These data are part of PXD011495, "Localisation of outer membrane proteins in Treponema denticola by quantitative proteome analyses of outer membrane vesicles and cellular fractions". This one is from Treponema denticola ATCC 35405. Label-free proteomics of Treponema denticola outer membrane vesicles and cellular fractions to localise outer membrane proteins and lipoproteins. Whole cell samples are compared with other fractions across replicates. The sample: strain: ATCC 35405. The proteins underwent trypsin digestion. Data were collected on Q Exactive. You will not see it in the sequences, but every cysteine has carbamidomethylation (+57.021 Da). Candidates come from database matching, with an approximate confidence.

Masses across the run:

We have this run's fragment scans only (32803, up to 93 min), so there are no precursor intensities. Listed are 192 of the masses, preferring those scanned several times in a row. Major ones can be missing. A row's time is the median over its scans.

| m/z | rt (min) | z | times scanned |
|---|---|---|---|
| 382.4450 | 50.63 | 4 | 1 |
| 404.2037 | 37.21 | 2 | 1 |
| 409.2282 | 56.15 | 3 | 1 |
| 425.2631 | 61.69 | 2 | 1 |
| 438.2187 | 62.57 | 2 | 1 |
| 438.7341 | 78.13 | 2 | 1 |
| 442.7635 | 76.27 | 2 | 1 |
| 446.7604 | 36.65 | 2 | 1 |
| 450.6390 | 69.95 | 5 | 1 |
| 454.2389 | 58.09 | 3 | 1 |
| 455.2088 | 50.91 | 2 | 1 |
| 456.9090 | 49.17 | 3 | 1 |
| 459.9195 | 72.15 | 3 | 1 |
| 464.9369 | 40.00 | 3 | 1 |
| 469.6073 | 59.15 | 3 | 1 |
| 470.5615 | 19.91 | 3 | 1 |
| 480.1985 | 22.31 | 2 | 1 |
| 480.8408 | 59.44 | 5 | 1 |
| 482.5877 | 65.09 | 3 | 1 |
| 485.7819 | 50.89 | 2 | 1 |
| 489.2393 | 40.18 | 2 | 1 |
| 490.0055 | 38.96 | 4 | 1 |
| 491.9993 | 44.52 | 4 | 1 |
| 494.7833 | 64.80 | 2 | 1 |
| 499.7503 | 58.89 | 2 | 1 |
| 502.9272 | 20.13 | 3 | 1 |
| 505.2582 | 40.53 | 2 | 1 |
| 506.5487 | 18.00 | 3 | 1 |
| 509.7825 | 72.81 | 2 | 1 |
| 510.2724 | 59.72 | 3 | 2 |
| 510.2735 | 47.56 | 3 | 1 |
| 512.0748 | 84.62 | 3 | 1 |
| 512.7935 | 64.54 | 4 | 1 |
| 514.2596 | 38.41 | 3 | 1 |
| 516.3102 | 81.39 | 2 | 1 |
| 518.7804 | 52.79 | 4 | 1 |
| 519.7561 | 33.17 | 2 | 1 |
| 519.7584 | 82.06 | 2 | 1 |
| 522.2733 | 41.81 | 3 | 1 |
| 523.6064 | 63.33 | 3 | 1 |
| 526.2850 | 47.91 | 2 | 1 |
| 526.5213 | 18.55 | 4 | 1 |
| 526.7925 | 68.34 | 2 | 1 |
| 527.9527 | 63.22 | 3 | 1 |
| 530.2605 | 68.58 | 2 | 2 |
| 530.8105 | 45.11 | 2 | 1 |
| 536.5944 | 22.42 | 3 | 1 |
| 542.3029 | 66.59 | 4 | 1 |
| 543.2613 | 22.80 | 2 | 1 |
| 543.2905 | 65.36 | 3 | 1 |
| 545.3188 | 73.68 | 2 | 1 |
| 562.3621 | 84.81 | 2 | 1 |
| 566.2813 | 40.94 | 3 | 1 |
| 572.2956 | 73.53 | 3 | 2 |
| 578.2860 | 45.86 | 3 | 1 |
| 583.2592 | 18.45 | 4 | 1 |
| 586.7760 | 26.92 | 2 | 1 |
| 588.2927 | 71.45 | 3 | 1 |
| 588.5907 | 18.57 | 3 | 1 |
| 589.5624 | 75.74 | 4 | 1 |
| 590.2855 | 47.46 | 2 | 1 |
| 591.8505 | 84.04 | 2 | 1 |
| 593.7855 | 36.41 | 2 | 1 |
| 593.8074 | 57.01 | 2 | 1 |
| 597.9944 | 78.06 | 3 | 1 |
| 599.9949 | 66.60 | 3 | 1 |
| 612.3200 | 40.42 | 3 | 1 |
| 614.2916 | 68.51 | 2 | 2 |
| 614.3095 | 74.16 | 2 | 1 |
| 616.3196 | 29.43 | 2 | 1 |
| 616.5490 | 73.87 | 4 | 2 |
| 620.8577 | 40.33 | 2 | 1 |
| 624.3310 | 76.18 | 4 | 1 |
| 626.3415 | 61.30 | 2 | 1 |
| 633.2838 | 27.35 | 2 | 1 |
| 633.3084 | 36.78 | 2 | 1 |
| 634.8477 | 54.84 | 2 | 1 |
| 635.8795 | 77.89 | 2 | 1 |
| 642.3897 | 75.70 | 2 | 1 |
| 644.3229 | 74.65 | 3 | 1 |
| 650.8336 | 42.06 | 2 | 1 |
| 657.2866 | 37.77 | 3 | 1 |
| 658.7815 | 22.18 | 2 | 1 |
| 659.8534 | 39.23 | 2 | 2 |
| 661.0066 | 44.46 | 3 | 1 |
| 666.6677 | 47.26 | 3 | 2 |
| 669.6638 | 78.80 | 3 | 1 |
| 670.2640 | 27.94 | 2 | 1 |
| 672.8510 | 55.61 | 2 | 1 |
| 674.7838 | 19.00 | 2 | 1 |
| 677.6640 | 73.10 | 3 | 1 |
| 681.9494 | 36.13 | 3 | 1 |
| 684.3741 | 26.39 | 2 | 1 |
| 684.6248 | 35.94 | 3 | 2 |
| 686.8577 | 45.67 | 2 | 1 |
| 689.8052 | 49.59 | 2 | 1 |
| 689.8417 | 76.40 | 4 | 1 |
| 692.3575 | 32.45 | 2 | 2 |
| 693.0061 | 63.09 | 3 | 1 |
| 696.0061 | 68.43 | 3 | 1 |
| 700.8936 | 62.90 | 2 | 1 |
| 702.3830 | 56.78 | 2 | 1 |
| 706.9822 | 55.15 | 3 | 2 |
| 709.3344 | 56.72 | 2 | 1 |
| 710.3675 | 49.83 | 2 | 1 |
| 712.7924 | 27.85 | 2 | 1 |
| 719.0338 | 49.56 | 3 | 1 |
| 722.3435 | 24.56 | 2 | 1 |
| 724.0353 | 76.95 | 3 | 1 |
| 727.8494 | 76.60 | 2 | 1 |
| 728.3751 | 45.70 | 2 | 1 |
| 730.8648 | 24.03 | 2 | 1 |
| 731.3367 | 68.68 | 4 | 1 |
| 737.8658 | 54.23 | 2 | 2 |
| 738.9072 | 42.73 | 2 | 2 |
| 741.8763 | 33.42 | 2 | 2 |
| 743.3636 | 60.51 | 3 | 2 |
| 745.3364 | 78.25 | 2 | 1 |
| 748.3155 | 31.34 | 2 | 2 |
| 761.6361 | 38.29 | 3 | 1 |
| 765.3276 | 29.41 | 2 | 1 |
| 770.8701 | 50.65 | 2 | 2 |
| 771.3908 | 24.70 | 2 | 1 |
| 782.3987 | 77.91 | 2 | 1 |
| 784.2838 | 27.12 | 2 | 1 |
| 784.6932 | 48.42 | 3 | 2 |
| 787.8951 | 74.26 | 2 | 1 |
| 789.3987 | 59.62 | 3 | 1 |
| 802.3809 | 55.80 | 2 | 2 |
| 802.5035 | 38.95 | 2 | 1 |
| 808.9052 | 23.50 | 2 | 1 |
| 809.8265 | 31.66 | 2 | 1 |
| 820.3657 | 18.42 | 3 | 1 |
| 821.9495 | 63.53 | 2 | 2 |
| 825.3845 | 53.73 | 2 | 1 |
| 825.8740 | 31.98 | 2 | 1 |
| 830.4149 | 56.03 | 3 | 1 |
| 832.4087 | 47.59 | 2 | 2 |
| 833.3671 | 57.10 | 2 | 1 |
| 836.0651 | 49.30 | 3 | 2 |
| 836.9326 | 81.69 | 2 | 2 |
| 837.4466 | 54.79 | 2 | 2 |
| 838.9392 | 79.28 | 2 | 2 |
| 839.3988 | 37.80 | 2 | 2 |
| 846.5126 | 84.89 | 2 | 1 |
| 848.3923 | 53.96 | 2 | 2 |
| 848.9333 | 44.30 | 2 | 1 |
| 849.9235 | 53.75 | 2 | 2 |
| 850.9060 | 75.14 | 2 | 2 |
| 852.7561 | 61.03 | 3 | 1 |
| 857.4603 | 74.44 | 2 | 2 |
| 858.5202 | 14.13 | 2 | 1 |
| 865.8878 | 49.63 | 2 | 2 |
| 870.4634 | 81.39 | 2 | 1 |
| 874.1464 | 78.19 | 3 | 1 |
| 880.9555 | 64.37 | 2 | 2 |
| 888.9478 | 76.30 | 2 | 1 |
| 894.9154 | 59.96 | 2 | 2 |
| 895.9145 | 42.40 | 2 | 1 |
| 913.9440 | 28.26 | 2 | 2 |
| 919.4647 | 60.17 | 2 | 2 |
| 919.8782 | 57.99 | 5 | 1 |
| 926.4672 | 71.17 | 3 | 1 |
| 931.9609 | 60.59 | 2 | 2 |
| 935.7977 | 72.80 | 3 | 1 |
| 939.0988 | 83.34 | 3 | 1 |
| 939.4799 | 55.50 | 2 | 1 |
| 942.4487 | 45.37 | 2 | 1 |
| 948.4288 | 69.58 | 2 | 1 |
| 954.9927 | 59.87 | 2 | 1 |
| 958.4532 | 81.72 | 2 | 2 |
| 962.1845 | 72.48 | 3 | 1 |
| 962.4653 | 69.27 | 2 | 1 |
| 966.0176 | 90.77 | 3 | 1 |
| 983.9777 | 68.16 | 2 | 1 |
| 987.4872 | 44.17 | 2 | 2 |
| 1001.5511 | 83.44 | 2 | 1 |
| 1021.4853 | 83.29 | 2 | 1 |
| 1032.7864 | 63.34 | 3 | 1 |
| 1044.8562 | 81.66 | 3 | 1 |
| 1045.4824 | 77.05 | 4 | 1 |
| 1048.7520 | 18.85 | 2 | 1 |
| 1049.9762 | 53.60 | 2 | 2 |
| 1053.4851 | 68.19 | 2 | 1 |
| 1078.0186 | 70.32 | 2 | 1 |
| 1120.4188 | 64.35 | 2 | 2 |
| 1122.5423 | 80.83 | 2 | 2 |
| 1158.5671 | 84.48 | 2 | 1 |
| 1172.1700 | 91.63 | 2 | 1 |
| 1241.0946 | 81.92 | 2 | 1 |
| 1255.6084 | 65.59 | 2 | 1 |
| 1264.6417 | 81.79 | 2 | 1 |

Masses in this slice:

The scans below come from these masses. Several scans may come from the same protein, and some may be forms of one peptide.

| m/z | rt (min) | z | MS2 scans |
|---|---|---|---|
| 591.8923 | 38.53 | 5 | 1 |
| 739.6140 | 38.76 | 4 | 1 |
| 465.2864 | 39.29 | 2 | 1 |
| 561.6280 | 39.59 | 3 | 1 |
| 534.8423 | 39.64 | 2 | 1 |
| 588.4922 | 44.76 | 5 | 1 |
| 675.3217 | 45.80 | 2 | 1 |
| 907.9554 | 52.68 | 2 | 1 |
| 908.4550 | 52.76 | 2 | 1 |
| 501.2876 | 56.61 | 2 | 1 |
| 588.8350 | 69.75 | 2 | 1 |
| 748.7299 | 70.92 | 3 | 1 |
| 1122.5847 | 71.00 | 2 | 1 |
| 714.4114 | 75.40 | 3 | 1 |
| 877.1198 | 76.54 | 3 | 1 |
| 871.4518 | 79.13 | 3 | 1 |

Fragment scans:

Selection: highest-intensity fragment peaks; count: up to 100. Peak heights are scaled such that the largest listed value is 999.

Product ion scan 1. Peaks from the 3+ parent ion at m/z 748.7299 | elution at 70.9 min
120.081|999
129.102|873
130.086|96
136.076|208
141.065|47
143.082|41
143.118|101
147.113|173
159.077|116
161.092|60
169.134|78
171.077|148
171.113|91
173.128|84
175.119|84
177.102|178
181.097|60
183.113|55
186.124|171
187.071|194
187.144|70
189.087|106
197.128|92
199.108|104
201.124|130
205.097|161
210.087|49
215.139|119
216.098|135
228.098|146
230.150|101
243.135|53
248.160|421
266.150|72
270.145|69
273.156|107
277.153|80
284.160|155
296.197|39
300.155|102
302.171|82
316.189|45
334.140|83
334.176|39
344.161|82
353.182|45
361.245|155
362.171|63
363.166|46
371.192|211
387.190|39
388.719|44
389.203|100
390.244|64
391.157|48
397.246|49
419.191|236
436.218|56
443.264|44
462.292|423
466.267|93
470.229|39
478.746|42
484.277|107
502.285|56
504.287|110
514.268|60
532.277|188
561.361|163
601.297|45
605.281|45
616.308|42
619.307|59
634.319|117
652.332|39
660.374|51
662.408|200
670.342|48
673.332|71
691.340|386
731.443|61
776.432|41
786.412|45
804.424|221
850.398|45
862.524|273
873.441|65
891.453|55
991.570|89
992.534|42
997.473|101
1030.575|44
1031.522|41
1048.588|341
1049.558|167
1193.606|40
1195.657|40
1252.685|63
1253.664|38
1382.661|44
Candidate sequences:
1. SGKPTYGISTGFGELSTVTITK: 0.99
Peak labels:
y(1) +K 147.113
y(2) +T 248.160
y(3) +I 361.245
y(4) +T 462.292
y(5) +V 561.361
y(6) +T 662.408
y(8) +LS 862.524
y(9) +E 991.570
y(10) +G 1048.588
y(11) +F 1195.657
y(12) +G 1252.685
b(3) +SGK 273.156
b(6) +PTY 634.319
b(7) +G 691.340
b(8) +I 804.424
b(9) +S 891.453
b(14) 1382.661
y(1)-H2O 129.102
y(1)-NH3 130.086
y(2)-H2O 230.150
y(10)-H2O 1030.575
b(4)-NH3 353.182
b(6)-H2O 616.308
b(7)-H2O 673.332
b(8)-H2O 786.412
b(9)-H2O 873.441
b(11)-H2O 1031.522
a(8) 776.432
internal TG-H2O 141.065
internal GI-CO 143.118
internal TG 159.077
internal ST-CO 161.092
internal ST-H2O 171.077
internal GI 171.113
internal IS-CO 173.128
internal GF-CO 177.102
internal PT-H2O 181.097
internal IS-H2O 183.113
internal GK 186.124
internal GE 187.071
internal TI-CO 187.144
internal ST 189.087
internal TI-H2O 197.128
internal PT 199.108
internal IS 201.124
internal GF 205.097
internal TI 215.139
internal EL 243.135
internal IST-H2O 284.160
internal GEL 300.155
internal IST 302.171
internal TIT 316.189
internal FGE 334.140
internal YGI 334.176
internal PTY-H2O 344.161
internal PTY 362.171
internal TGFG 363.166
internal GELS 387.190
internal STVT 389.203
internal PTYG 419.191
internal PTYGI 532.277
internal PTYGIS 619.307
immonium F 120.081
immonium Y 136.076

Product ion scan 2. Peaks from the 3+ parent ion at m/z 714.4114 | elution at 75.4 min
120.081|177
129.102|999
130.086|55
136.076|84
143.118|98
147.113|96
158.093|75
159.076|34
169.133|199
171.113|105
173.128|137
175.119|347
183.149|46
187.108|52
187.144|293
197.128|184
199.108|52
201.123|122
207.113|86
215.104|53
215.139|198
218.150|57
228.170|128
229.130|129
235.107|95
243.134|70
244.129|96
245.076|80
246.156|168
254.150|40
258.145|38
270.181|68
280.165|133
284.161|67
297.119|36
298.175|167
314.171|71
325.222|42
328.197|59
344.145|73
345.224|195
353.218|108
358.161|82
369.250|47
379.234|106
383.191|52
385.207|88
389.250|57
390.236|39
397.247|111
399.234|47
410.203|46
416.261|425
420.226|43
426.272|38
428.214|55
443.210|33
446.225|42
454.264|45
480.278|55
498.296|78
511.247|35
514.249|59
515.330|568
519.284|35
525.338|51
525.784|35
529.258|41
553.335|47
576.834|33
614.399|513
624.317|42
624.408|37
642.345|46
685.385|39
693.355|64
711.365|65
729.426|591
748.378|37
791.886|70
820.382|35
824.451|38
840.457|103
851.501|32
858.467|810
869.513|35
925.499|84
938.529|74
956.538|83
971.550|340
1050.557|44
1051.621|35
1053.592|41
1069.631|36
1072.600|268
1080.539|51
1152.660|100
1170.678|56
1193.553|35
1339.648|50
Candidate sequences:
1. VKPVTVTGSSLTIEDVVAVAR: 0.98
Peak labels:
y(1) +R 175.119
y(2) +A 246.156
y(3) +V 345.224
y(4) +A 416.261
y(5) +V 515.330
y(6) +V 614.399
y(7) +D 729.426
y(8) +E 858.467
y(9) +I 971.550
y(10) +T 1072.600
b(2) +VK 228.170
b(3) +P 325.222
b(5) +VT 525.338
b(6) +V 624.408
b(9) +TGS 869.513
b(10) +S 956.538
b(11) +L 1069.631
b(12) +T 1170.678
y(1)-NH3 158.093
y(2)-NH3 229.130
y(3)-NH3 328.197
y(4)-NH3 399.234
y(8)-H2O 840.457
b(9)-H2O 851.501
b(10)-H2O 938.529
b(11)-H2O 1051.621
b(12)-H2O 1152.660
b(12)-H2O++ 576.834
internal VA-CO 143.118
internal TG 159.076
internal PV-CO 169.133
internal VA 171.113
internal VT-CO 173.128
internal DV-CO 187.108
internal LT-CO 187.144
internal PV 197.128
internal VT 201.123
internal DV 215.104
internal LT 215.139
internal IE 243.134
internal ED 245.076
internal VTG 258.145
internal VVA 270.181
internal PVT-H2O 280.165
internal PVT 298.175
internal DVV 314.171
internal EDV 344.145
internal IED 358.161
internal VVAV 369.250
internal DVVA 385.207
internal PVTV 397.247
internal KPVT 426.272
internal EDVV 443.210

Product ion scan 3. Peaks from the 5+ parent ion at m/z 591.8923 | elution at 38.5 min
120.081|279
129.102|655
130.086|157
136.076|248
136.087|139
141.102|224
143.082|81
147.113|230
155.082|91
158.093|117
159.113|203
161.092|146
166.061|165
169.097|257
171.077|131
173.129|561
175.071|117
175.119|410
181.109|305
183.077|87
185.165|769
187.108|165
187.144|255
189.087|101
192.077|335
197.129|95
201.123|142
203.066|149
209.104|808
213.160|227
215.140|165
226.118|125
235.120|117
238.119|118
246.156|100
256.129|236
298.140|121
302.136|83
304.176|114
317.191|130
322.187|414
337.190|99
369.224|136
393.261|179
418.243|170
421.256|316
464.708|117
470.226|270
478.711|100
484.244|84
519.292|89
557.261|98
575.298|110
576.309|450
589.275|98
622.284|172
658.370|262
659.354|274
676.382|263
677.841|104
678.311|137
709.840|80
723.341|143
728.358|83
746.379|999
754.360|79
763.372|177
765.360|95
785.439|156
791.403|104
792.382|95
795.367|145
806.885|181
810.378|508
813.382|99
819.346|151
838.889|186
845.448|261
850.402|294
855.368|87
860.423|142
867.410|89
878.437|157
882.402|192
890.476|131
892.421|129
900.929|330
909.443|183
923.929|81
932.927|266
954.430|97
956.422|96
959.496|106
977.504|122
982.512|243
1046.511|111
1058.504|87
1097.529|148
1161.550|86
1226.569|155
Candidate sequences:
1. VLAHPASVDSITSSGNKEDHVSM(ox)GTTAAR as its M+1 isotope: 0.99
Peak labels:
y(1) +R 175.119
y(2) +A 246.156
y(3) +A 317.191
y(4) +T 418.243
y(5) +T 519.292
y(6) +G 576.309
y(7) +M(ox) 723.341
y(8) +S 810.378
y(9) +V 909.443
y(10) +H 1046.511
y(11) +D 1161.550
y(13)++ +KE 709.840
y(15)++ +GN 795.367
y(16)++ +S 838.889
y(17)++ +S 882.402
y(18)++ +T 932.927
y(18)+++ 622.284
b(2) +VL 213.160
b(4) +AH 421.256
b(7) +PAS 676.382
b(9) +VD 890.476
b(10) +S 977.504
y(1)-NH3 158.093
y(8)-CH4SO 746.379
y(8)-H2O 792.382
y(9)-CH4SO 845.448
y(9)-NH3 892.421
y(10)-CH4SO 982.512
y(11)-CH4SO 1097.529
y(13)-CH4SO++ 677.841
y(15)-CH4SO++ 763.372
y(16)-CH4SO++ 806.885
y(17)-CH4SO++ 850.402
y(18)-CH4SO++ 900.929
y(18)-H2O++ 923.929
b(7)-H2O 658.370
b(10)-H2O 959.496
a(2) 185.165
a(4) 393.261
internal PAS-H2O 238.119
internal PAS 256.129
internal SVD 302.136
internal LAH 322.187
internal PASVD 470.226
internal PASVDS 557.261

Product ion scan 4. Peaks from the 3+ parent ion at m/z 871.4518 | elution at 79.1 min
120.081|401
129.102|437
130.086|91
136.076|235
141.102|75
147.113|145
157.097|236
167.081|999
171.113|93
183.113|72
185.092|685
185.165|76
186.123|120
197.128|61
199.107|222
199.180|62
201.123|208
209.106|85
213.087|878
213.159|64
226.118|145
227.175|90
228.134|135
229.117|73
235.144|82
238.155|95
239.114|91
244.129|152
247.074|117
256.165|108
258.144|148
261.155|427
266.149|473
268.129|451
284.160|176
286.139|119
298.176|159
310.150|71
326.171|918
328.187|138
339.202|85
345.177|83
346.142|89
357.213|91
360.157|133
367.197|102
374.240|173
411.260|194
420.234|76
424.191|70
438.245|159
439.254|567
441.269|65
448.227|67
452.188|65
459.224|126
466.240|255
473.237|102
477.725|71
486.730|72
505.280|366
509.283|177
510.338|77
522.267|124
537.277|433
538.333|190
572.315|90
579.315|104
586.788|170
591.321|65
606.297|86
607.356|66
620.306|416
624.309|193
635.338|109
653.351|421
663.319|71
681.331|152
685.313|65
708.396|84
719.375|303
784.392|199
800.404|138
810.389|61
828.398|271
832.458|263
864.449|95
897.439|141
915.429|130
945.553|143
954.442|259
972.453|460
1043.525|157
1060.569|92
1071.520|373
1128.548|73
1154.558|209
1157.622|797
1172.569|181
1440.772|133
Candidate sequences:
1. LNTHASGFSGVTPSVPDILVDMLNK: 0.99
Peak labels:
y(1) +K 147.113
y(2) +N 261.155
y(3) +L 374.240
y(4) +M 505.280
y(5) +D 620.306
y(6) +V 719.375
y(7) +L 832.458
y(9) +DI 1060.569
y(10) +P 1157.622
y(10)++ 579.315
y(13) +PSV 1440.772
b(2) +LN 228.134
b(4) +TH 466.240
b(5) +A 537.277
b(6) +S 624.309
b(7) +G 681.331
b(8) +F 828.398
b(9) +S 915.429
b(10) +G 972.453
b(10)++ 486.730
b(11) +V 1071.520
b(12) +T 1172.569
b(12)++ 586.788
y(1)-H2O 129.102
y(1)-NH3 130.086
y(2)-NH3 244.129
y(3)-NH3 357.213
b(4)-H2O 448.227
b(6)-H2O 606.297
b(7)-H2O 663.319
b(8)-H2O 810.389
b(10)-H2O 954.442
b(10)-H2O++ 477.725
b(12)-H2O 1154.558
a(4) 438.245
a(5) 509.283
a(8) 800.404
a(11) 1043.525
internal GV 157.097
internal PS-H2O 167.081
internal TP-CO 171.113
internal VT-H2O 183.113
internal PS 185.092
internal LV-CO 185.165
internal VP 197.128
internal TP 199.107
internal IL-CO 199.180
internal VT 201.123
internal PD 213.087
internal LV 213.159
internal IL 227.175
internal DI 229.117
internal TH 239.114
internal DM 247.074
internal GVT 258.144
internal PSV-H2O 266.149
internal TPS-H2O 268.129
internal PSV 284.160
internal TPS 286.139
internal VTP 298.176
internal THA 310.150
internal PDI 326.171
internal LVD 328.187
internal SGVT 345.177
internal VDM 346.142
internal DML 360.157
internal NTHA 424.191
internal PDIL 439.254
internal DILV 441.269
internal LVDM 459.224
internal PDILVD 653.351
immonium F 120.081

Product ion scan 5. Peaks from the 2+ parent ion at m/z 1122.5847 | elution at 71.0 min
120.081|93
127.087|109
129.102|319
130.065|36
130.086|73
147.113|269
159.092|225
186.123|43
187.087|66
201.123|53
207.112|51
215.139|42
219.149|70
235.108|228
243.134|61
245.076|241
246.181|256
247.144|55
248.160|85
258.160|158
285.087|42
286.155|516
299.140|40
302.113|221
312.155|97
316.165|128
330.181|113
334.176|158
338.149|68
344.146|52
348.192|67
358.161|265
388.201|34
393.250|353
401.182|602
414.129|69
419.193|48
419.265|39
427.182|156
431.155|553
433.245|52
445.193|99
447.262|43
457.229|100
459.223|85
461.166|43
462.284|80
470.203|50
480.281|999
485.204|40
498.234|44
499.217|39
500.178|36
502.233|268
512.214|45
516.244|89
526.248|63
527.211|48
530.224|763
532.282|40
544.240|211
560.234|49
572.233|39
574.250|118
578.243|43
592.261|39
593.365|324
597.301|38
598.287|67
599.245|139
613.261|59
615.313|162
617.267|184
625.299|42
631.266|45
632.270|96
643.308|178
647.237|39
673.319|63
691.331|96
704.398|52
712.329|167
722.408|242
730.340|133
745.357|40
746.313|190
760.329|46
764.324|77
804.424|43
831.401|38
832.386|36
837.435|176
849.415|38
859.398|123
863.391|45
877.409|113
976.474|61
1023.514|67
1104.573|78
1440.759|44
Same neutral mass as scan 1, in a different charge state and at about the same time. Shared peaks include that scan's b(8), y(1) and y(2).
Candidate sequences:
1. SGKPTYGISTGFGELSTVTITK: 0.60
2. something else: 0.40
Peak labels:
y(1) +K 147.113
y(2) +T 248.160
y(14) 1440.759
b(8) 804.424
y(1)-H2O 129.102
y(1)-NH3 130.086
immonium F 120.081

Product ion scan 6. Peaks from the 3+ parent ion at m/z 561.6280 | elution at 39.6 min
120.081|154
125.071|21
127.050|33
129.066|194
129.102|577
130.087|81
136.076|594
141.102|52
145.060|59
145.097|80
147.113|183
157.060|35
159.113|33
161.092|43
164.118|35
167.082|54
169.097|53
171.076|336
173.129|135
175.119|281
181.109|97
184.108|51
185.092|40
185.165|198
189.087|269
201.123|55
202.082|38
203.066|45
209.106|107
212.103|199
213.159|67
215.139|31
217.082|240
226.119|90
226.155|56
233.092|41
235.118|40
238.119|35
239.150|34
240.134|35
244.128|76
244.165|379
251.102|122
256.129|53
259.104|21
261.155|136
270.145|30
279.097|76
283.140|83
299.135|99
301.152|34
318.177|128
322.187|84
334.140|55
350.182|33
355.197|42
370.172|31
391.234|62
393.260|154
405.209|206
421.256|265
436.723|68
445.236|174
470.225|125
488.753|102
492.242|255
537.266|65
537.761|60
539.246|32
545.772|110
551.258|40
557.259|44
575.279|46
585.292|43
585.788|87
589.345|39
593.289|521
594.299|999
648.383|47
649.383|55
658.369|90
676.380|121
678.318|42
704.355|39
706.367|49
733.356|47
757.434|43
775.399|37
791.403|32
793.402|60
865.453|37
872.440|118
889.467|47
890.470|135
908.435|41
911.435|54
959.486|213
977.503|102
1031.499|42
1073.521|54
Candidate sequences:
1. VLAHPASVDSITSSGNK: 0.99
Peak labels:
y(1) +K 147.113
y(2) +N 261.155
y(3) +G 318.177
y(4) +S 405.209
y(5) +S 492.242
y(6) +T 593.289
y(7) +I 706.367
y(8) +S 793.402
y(9) +D 908.435
b(2) +VL 213.159
b(4) +AH 421.256
b(6) +PA 589.345
b(7) +S 676.380
b(9) +VD 890.470
b(10) +S 977.503
y(1)-H2O 129.102
y(1)-NH3 130.087
y(2)-NH3 244.128
y(3)-NH3 301.152
y(6)-H2O 575.279
y(8)-H2O 775.399
b(7)-H2O 658.369
b(8)-H2O 757.434
b(10)-H2O 959.486
a(2) 185.165
a(4) 393.260
a(7) 648.383
internal PAS-H2O 238.119
internal PAS 256.129
internal SGN 259.104
internal LAH 322.187
internal PASV 355.197
internal PASVD 470.225
internal PASVDS 557.259

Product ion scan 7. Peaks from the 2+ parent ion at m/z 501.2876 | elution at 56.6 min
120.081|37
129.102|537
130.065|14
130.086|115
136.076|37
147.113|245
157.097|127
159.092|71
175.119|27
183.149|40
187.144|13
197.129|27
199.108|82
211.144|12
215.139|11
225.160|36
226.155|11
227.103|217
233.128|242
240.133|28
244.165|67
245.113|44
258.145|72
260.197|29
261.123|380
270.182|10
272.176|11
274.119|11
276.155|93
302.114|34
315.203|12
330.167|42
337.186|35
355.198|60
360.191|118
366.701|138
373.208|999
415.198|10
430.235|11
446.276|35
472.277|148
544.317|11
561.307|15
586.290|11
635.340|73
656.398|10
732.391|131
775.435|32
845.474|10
Candidate sequences:
1. GVIPYVPEK: 0.99
Peak labels:
y(1) +K 147.113
y(2) +E 276.155
y(3) +P 373.208
y(4) +V 472.277
y(5) +Y 635.340
y(6) +P 732.391
y(6)++ 366.701
y(7) +I 845.474
b(2) +GV 157.097
b(3) +I 270.182
y(1)-NH3 130.086
y(2)-H2O 258.145
y(3)-H2O 355.198
a(2) 129.102
internal IP-CO 183.149
internal VP 197.129
internal PE-CO 199.108
internal IP 211.144
internal PE 227.103
internal PY-CO 233.128
internal PY 261.123
internal PYV 360.191
internal PYVPE 586.290
immonium Y 136.076

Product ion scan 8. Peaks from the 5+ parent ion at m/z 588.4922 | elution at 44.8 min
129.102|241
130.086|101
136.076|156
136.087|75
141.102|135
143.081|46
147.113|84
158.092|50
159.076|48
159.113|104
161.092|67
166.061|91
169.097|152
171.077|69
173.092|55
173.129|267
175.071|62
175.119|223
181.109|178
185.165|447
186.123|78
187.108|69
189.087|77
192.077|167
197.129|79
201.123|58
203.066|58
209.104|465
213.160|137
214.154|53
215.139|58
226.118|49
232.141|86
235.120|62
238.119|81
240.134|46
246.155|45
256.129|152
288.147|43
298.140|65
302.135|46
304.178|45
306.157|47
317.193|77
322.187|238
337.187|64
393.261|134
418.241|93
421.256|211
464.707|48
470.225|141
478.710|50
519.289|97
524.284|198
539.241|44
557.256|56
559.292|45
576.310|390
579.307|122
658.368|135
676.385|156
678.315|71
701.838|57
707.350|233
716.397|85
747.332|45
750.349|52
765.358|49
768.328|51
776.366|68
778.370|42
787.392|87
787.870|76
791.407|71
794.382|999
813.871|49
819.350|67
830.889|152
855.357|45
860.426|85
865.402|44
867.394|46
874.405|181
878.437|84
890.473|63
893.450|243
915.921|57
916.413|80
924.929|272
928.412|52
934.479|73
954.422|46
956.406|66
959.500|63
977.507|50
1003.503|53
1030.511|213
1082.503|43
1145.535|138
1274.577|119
Relative to scan 6, the neutral mass is about 1255.56 Da heavier. The peaks in common include that scan's b(2), b(4), b(9) and b(10).
Candidate sequences:
1. VLAHPASVDSITSSGNKEDHVSMGTTAAR: 0.99
Peak labels:
y(1) +R 175.119
y(2) +A 246.155
y(3) +A 317.193
y(4) +T 418.241
y(5) +T 519.289
y(6) +G 576.310
y(7) +M 707.350
y(8) +S 794.382
y(9) +V 893.450
y(10) +H 1030.511
y(11) +D 1145.535
y(12) +E 1274.577
y(13)++ +K 701.838
y(16)++ +SGN 830.889
y(17)++ +S 874.405
y(18)++ +T 924.929
y(21)++ +DSI 1082.503
b(2) +VL 213.160
b(4) +AH 421.256
b(9) 890.473
b(10) +S 977.507
y(1)-NH3 158.092
y(8)-H2O 776.366
y(14)-NH3++ 750.349
y(15)-H2O++ 778.370
y(17)-H2O++ 865.402
y(18)-H2O++ 915.921
y(18)-NH3++ 916.413
b(7)-H2O 658.368
b(10)-H2O 959.500
a(2) 185.165
a(4) 393.261
internal PA-CO 141.102
internal AA 143.081
internal AS 159.076
internal SV-CO 159.113
internal TS-CO 161.092
internal PA 169.097
internal TS-H2O 171.077
internal TA 173.092
internal SI-CO 173.129
internal SS 175.071
internal AH-CO 181.109
internal SV 187.108
internal TS 189.087
internal IT-H2O 197.129
internal SI 201.123
internal DS 203.066
internal AH 209.104
internal IT 215.139
internal HP 235.120
internal PAS-H2O 238.119
internal PAS 256.129
internal SVD 302.135
internal AHP 306.157
internal LAH 322.187
internal PASVD 470.225
internal PASVDS 557.256

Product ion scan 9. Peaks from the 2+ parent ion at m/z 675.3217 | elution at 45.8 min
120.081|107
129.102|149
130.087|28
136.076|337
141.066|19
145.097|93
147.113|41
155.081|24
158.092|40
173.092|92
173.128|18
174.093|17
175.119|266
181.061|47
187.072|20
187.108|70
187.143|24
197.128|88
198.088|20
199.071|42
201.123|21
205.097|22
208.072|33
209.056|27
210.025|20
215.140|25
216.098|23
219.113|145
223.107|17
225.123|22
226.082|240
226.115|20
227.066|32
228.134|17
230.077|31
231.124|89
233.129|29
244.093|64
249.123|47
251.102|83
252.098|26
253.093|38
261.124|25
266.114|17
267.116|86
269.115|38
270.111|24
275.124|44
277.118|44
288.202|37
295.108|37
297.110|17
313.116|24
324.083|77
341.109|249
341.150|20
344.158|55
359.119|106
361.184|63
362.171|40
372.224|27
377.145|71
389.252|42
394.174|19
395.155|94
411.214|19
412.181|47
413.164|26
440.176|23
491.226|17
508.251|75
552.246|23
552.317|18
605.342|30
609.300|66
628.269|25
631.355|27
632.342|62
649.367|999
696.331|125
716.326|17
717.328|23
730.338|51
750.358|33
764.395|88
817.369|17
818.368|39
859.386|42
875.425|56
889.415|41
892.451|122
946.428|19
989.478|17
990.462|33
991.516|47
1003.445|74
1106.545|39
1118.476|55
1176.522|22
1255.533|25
Candidate sequences:
1. ENDVQDPYTLR: 0.99
Peak labels:
y(1) +R 175.119
y(2) +L 288.202
y(3) +T 389.252
y(4) +Y 552.317
y(5) +P 649.367
y(6) +D 764.395
y(7) +Q 892.451
y(8) +V 991.516
y(9) +D 1106.545
b(2) +EN 244.093
b(3) +D 359.119
y(1)-NH3 158.092
y(3)-NH3 372.224
y(5)-H2O 631.355
y(5)-NH3 632.342
y(7)-NH3 875.425
b(2)-H2O 226.082
b(2)-NH3 227.066
b(3)-H2O 341.109
b(4)-H2O 440.176
a(2) 216.098
internal TL-CO 187.143
internal TL-H2O 197.128
internal TL 215.140
internal VQ 228.134
internal ND 230.077
internal PY-CO 233.129
internal PY 261.124
internal PYT-H2O 344.158
internal PYT 362.171
immonium Y 136.076

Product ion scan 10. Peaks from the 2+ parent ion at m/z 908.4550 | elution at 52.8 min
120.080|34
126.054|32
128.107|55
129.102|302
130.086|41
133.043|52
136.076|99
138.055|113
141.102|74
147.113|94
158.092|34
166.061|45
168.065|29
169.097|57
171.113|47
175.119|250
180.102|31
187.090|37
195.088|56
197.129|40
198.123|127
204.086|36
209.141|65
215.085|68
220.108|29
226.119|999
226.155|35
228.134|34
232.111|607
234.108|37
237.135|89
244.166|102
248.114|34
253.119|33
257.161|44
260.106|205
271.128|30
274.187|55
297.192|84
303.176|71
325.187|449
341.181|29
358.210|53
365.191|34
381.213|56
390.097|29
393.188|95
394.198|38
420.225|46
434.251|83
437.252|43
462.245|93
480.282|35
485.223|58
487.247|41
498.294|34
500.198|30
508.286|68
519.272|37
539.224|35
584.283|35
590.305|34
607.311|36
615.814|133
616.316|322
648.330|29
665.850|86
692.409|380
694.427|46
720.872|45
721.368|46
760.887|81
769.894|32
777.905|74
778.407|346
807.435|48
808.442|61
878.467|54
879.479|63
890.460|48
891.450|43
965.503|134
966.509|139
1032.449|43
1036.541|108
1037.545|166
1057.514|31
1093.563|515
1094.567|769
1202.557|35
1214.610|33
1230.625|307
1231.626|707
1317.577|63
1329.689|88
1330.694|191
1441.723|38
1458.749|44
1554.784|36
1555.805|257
Candidate sequences:
1. CVPQVHGASADAIAYVR as its M+2 isotope: 0.99
Peak labels:
y(1) +R 175.119
y(2) +V 274.187
y(3) +Y 437.252
y(4) +A 508.286
y(6) +AI 692.409
y(7) +D 807.435
y(8) +A 878.467
y(9) +S 965.503
y(10) +A 1036.541
y(11) +G 1093.563
y(12) +H 1230.625
y(12)++ 615.814
y(13) +V 1329.689
y(15) +PQ 1554.784
y(15)++ 777.905
b(2) +CV 260.106
b(4) +PQ 485.223
b(5) +V 584.283
y(1)-NH3 158.092
y(2)-NH3 257.161
y(3)-NH3 420.225
y(14)-NH3++ 720.872
a(1) 133.043
a(2) 232.111
internal VPQ 325.187
internal QVH 365.191
internal PQVH 462.245
internal PQVHGA 590.305
immonium Y 136.076
y(12)++ iso1 616.316
y(14)-NH3++ iso1 721.368
y(15)++ iso1 778.407
y(7) iso1 808.442
y(8) iso1 879.479
y(9) iso1 966.509
y(10) iso1 1037.545
y(11) iso1 1094.567
y(12) iso1 1231.626
y(13) iso1 1330.694

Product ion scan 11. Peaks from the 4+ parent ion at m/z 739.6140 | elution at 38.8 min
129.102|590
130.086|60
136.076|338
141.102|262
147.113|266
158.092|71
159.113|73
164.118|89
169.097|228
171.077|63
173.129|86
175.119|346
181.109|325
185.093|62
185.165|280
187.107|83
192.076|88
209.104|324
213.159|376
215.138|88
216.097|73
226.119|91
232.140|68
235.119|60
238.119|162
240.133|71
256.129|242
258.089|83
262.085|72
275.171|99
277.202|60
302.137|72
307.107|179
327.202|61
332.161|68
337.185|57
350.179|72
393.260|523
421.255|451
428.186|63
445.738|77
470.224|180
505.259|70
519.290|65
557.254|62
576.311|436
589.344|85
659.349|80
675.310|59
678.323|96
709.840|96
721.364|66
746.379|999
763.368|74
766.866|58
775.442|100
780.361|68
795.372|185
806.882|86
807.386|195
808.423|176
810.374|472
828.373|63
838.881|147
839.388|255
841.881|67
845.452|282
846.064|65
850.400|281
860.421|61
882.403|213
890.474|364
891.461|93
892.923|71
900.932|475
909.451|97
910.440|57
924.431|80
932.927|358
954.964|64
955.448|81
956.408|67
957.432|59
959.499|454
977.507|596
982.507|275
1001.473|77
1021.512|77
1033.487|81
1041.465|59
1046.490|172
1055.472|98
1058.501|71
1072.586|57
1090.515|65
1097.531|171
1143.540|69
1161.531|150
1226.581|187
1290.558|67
Candidate sequences:
1. VLAHPASVDSITSSGNKEDHVSM(ox)GTTAAR as its M+1 isotope: 0.99
Peak labels:
y(1) +R 175.119
y(5) 519.290
y(6) +G 576.311
y(8) +SM(ox) 810.374
y(9) +V 909.451
y(10) +H 1046.490
y(11) +D 1161.531
y(12) +E 1290.558
y(13)++ +K 709.840
y(14)++ +N 766.866
y(15)++ +G 795.372
y(16)++ +S 838.881
y(17)++ +S 882.403
y(18)++ +T 932.927
y(21)++ +DSI 1090.515
b(2) +VL 213.159
b(4) +AH 421.255
b(6) +PA 589.344
b(8) +SV 775.442
b(9) +D 890.474
b(9)++ 445.738
b(10) +S 977.507
b(19)++ 954.964
y(1)-NH3 158.092
y(7)-CH4SO 659.349
y(8)-CH4SO 746.379
y(9)-CH4SO 845.452
y(10)-CH4SO 982.507
y(11)-CH4SO 1097.531
y(11)-H2O 1143.540
y(12)-CH4SO 1226.581
y(15)-CH4SO++ 763.368
y(17)-CH4SO++ 850.400
y(18)-CH4SO++ 900.932
y(18)-NH3++ 924.431
y(21)-CH4SO++ 1058.501
b(10)-H2O 959.499
b(11)-H2O 1072.586
a(2) 185.165
a(4) 393.260
internal PAS-H2O 238.119
internal PAS 256.129
internal SVD 302.137
internal PASVD 470.224
internal PASVDS 557.254
y(16)++ iso1 839.388

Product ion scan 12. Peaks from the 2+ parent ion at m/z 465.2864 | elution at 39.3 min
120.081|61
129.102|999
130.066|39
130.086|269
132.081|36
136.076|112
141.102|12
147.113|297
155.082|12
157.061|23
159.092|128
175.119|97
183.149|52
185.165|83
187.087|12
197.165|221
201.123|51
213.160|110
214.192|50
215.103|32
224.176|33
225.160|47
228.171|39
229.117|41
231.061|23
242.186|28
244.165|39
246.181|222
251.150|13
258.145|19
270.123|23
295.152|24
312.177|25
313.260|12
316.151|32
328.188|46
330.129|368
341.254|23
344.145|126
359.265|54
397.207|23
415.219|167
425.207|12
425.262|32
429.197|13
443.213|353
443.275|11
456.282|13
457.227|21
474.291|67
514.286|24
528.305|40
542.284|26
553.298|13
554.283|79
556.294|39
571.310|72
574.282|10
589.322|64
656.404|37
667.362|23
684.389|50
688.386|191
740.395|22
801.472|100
Candidate sequences:
1. KIVDDIVK: 0.99
Peak labels:
y(1) +K 147.113
y(2) +V 246.181
y(3) +I 359.265
y(4) +D 474.291
y(5) +D 589.322
y(6) +V 688.386
y(7) +I 801.472
b(2) +KI 242.186
b(3) +V 341.254
b(4) +D 456.282
b(5) +D 571.310
b(6) +I 684.389
y(1)-H2O 129.102
y(1)-NH3 130.086
y(2)-H2O 228.171
b(2)-H2O 224.176
b(2)-NH3 225.160
b(5)-H2O 553.298
b(5)-NH3 554.283
b(6)-NH3 667.362
a(2) 214.192
a(3) 313.260
internal IVD 328.188
internal VDD 330.129
internal DDI 344.145
internal IVDD 443.213

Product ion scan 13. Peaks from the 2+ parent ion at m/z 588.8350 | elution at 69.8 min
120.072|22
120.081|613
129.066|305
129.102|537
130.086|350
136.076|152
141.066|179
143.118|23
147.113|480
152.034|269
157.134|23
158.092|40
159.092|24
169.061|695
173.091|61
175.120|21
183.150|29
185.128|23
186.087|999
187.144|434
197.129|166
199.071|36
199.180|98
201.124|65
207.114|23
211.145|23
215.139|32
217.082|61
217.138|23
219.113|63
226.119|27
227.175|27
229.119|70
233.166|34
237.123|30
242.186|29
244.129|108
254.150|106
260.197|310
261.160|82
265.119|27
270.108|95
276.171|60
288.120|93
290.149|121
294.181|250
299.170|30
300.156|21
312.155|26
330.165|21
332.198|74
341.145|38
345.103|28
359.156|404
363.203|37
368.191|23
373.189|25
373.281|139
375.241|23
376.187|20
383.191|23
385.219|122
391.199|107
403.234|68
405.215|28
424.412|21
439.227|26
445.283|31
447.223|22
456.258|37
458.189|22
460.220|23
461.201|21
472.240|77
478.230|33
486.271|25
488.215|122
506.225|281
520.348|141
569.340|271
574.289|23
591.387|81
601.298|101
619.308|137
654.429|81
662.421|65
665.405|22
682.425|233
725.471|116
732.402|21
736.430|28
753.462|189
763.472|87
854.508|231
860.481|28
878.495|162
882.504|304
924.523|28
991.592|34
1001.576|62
Candidate sequences:
1. GQIDTAAFILK: 0.99
Peak labels:
y(1) +K 147.113
y(2) +L 260.197
y(3) +I 373.281
y(4) +F 520.348
y(5) +A 591.387
y(6) +A 662.421
y(7) +T 763.472
y(8) +D 878.495
b(2) +GQ 186.087
b(3) +I 299.170
y(1)-H2O 129.102
y(1)-NH3 130.086
y(2)-H2O 242.186
y(8)-H2O 860.481
b(2)-NH3 169.061
a(2) 158.092
internal TAA-H2O 226.119
internal TAA 244.129
internal DTA-H2O 270.108
internal DTA 288.120
internal AAF 290.149
internal IDT-H2O 312.155
internal IDT 330.165
internal AFI 332.198
internal DTAA 359.156
internal TAAF 391.199
internal AAFI 403.234
internal AFIL 445.283
immonium F 120.081

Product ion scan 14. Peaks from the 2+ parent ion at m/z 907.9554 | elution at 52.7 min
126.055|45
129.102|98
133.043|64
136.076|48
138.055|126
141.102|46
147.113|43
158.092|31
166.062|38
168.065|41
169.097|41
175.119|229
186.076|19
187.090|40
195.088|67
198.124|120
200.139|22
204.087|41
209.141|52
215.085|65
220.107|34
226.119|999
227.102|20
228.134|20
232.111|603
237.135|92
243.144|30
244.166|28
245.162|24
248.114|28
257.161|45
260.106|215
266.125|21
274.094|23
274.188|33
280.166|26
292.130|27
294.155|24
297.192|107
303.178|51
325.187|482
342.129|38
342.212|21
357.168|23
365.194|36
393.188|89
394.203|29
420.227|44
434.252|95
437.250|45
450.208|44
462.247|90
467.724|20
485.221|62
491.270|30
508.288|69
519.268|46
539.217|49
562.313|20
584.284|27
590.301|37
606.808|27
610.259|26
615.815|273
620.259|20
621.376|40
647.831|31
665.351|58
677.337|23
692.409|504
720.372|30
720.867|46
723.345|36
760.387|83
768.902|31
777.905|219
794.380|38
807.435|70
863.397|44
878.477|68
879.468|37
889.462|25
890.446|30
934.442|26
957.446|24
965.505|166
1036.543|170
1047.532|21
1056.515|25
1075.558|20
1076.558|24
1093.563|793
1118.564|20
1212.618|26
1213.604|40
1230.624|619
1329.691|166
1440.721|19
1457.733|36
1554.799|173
Candidate sequences:
1. CVPQVHGASADAIAYVR as its M+1 isotope: 0.99
Peak labels:
y(1) +R 175.119
y(2) +V 274.188
y(3) +Y 437.250
y(4) +A 508.288
y(5) +I 621.376
y(6) +A 692.409
y(7) +D 807.435
y(8) +A 878.477
y(9) +S 965.505
y(10) +A 1036.543
y(11) +G 1093.563
y(12) +H 1230.624
y(12)++ 615.815
y(13) +V 1329.691
y(13)++ 665.351
y(15) +PQ 1554.799
y(15)++ 777.905
b(2) +CV 260.106
b(4) +PQ 485.221
b(5) +V 584.284
y(1)-NH3 158.092
y(2)-NH3 257.161
y(3)-NH3 420.227
y(11)-H2O 1075.558
y(12)-H2O 1212.618
y(12)-NH3 1213.604
y(12)-H2O++ 606.808
y(14)-NH3 1440.721
y(14)-H2O++ 720.372
y(14)-NH3++ 720.867
y(15)-H2O++ 768.902
a(1) 133.043
a(2) 232.111
internal HG 195.088
internal PQ-CO 198.124
internal QV-CO 200.139
internal VH-CO 209.141
internal PQ 226.119
internal QV 228.134
internal VH 237.135
internal HGA 266.125
internal VHG 294.155
internal VPQ 325.187
internal QVH 365.194
internal PQVH 462.247
internal PQVHG 519.268
internal PQVHGA 590.301
immonium Y 136.076
y(11)-H2O iso1 1076.558

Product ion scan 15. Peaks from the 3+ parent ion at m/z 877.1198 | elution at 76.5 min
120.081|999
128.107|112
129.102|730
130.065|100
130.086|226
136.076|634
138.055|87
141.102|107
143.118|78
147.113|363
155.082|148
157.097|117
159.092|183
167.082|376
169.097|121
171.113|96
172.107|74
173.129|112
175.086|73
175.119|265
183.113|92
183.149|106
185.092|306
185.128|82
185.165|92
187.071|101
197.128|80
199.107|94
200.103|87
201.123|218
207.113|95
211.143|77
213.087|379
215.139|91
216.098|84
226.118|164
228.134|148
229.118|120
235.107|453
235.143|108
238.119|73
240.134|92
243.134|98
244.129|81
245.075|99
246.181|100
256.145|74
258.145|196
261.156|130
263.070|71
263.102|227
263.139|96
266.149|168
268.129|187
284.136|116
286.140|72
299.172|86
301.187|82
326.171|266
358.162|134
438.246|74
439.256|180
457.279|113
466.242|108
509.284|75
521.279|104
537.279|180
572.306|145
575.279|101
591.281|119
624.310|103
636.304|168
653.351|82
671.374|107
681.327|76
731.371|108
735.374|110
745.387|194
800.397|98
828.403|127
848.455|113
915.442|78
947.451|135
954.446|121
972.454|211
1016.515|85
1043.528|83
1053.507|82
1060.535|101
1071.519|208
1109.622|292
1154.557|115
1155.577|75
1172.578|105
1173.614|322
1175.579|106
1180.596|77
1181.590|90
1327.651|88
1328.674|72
Candidate sequences:
1. LNTHASGFSGVTPSVPDILVDM(ox)LNK as its M+1 isotope: 0.99
Peak labels:
y(1) +K 147.113
y(2) +N 261.156
y(4) +M(ox)L 521.279
y(5) +D 636.304
y(6) +V 735.374
y(7) +L 848.455
y(10) +PDI 1173.614
b(2) +LN 228.134
b(4) +TH 466.242
b(5) +A 537.279
b(6) +S 624.310
b(7) +G 681.327
b(8) +F 828.403
b(9) +S 915.442
b(10) +G 972.454
b(11) +V 1071.519
b(12) +T 1172.578
y(1)-H2O 129.102
y(1)-NH3 130.086
y(2)-NH3 244.129
y(4)-CH4SO 457.279
y(5)-CH4SO 572.306
y(6)-CH4SO 671.374
y(10)-CH4SO 1109.622
b(10)-H2O 954.446
b(11)-H2O 1053.507
b(12)-H2O 1154.557
b(23)-H2O++ 1175.579
a(3) 301.187
a(4) 438.246
a(5) 509.284
a(11) 1043.528
internal ASG 216.098
internal GVT-H2O 240.134
internal GVT 258.145
internal TPS-H2O 268.129
internal TPS 286.140
internal PDI 326.171
internal PDIL 439.256
internal PDILVD 653.351
immonium F 120.081

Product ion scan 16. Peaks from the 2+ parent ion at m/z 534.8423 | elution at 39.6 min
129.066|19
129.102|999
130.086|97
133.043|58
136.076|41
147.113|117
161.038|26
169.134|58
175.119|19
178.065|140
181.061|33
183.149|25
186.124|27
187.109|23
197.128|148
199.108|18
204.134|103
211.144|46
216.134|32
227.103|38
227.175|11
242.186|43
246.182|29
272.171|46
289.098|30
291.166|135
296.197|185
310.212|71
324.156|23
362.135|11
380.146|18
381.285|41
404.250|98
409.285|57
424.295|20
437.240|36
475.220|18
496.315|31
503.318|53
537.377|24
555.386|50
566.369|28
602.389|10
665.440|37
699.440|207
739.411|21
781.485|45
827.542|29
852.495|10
Candidate sequences:
1. AGLKPVVLSGK: 0.99
Peak labels:
y(1) +K 147.113
y(2) +G 204.134
y(3) +S 291.166
y(4) +L 404.250
y(5) +V 503.318
y(6) +V 602.389
y(7) +P 699.440
y(8) +K 827.542
b(2) +AG 129.066
b(6) 566.369
b(7) +V 665.440
y(1)-H2O 129.102
y(1)-NH3 130.086
y(2)-H2O 186.124
y(2)-NH3 187.109
internal PVV 296.197
internal KPVV 424.295
internal PVVLS 496.315

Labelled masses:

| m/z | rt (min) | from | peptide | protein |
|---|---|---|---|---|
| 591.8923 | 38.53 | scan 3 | VLAHPASVDSITSSGNKEDHVSM(ox)GTTAAR as its M+1 isotope | hutH |
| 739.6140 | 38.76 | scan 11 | VLAHPASVDSITSSGNKEDHVSM(ox)GTTAAR as its M+1 isotope | hutH |
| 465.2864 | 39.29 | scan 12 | KIVDDIVK | hutH |
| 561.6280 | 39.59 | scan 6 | VLAHPASVDSITSSGNK | hutH |
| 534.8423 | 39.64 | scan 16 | AGLKPVVLSGK | hutH |
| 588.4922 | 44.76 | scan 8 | VLAHPASVDSITSSGNKEDHVSMGTTAAR | hutH |
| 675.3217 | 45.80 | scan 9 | ENDVQDPYTLR | hutH |
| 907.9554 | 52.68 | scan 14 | CVPQVHGASADAIAYVR as its M+1 isotope | hutH |
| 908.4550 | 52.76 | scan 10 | CVPQVHGASADAIAYVR as its M+2 isotope | hutH |
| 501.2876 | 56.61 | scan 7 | GVIPYVPEK | hutH |
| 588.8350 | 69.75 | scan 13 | GQIDTAAFILK | hutH |
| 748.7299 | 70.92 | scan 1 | SGKPTYGISTGFGELSTVTITK | hutH |
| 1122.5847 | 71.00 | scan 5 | SGKPTYGISTGFGELSTVTITK (uncertain) | hutH, if the peptide is right |
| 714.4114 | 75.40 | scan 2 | VKPVTVTGSSLTIEDVVAVAR | hutH |
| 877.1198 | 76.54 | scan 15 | LNTHASGFSGVTPSVPDILVDM(ox)LNK as its M+1 isotope | hutH |
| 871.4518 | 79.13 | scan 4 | LNTHASGFSGVTPSVPDILVDMLNK | hutH |

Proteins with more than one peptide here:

- Scans 1, 2, 3, 4, 6, 7, 8, 9, 10, 11, 12, 13, 14, 15 and 16: 11 peptides of Histidine ammonia-lyase (hutH, Q73Q56). These scans cover residues 3-23, 43-72, 107-140, 181-191, 251-261, 273-300 and 398-426 of its 507 residues. Scan 5 may belong here too.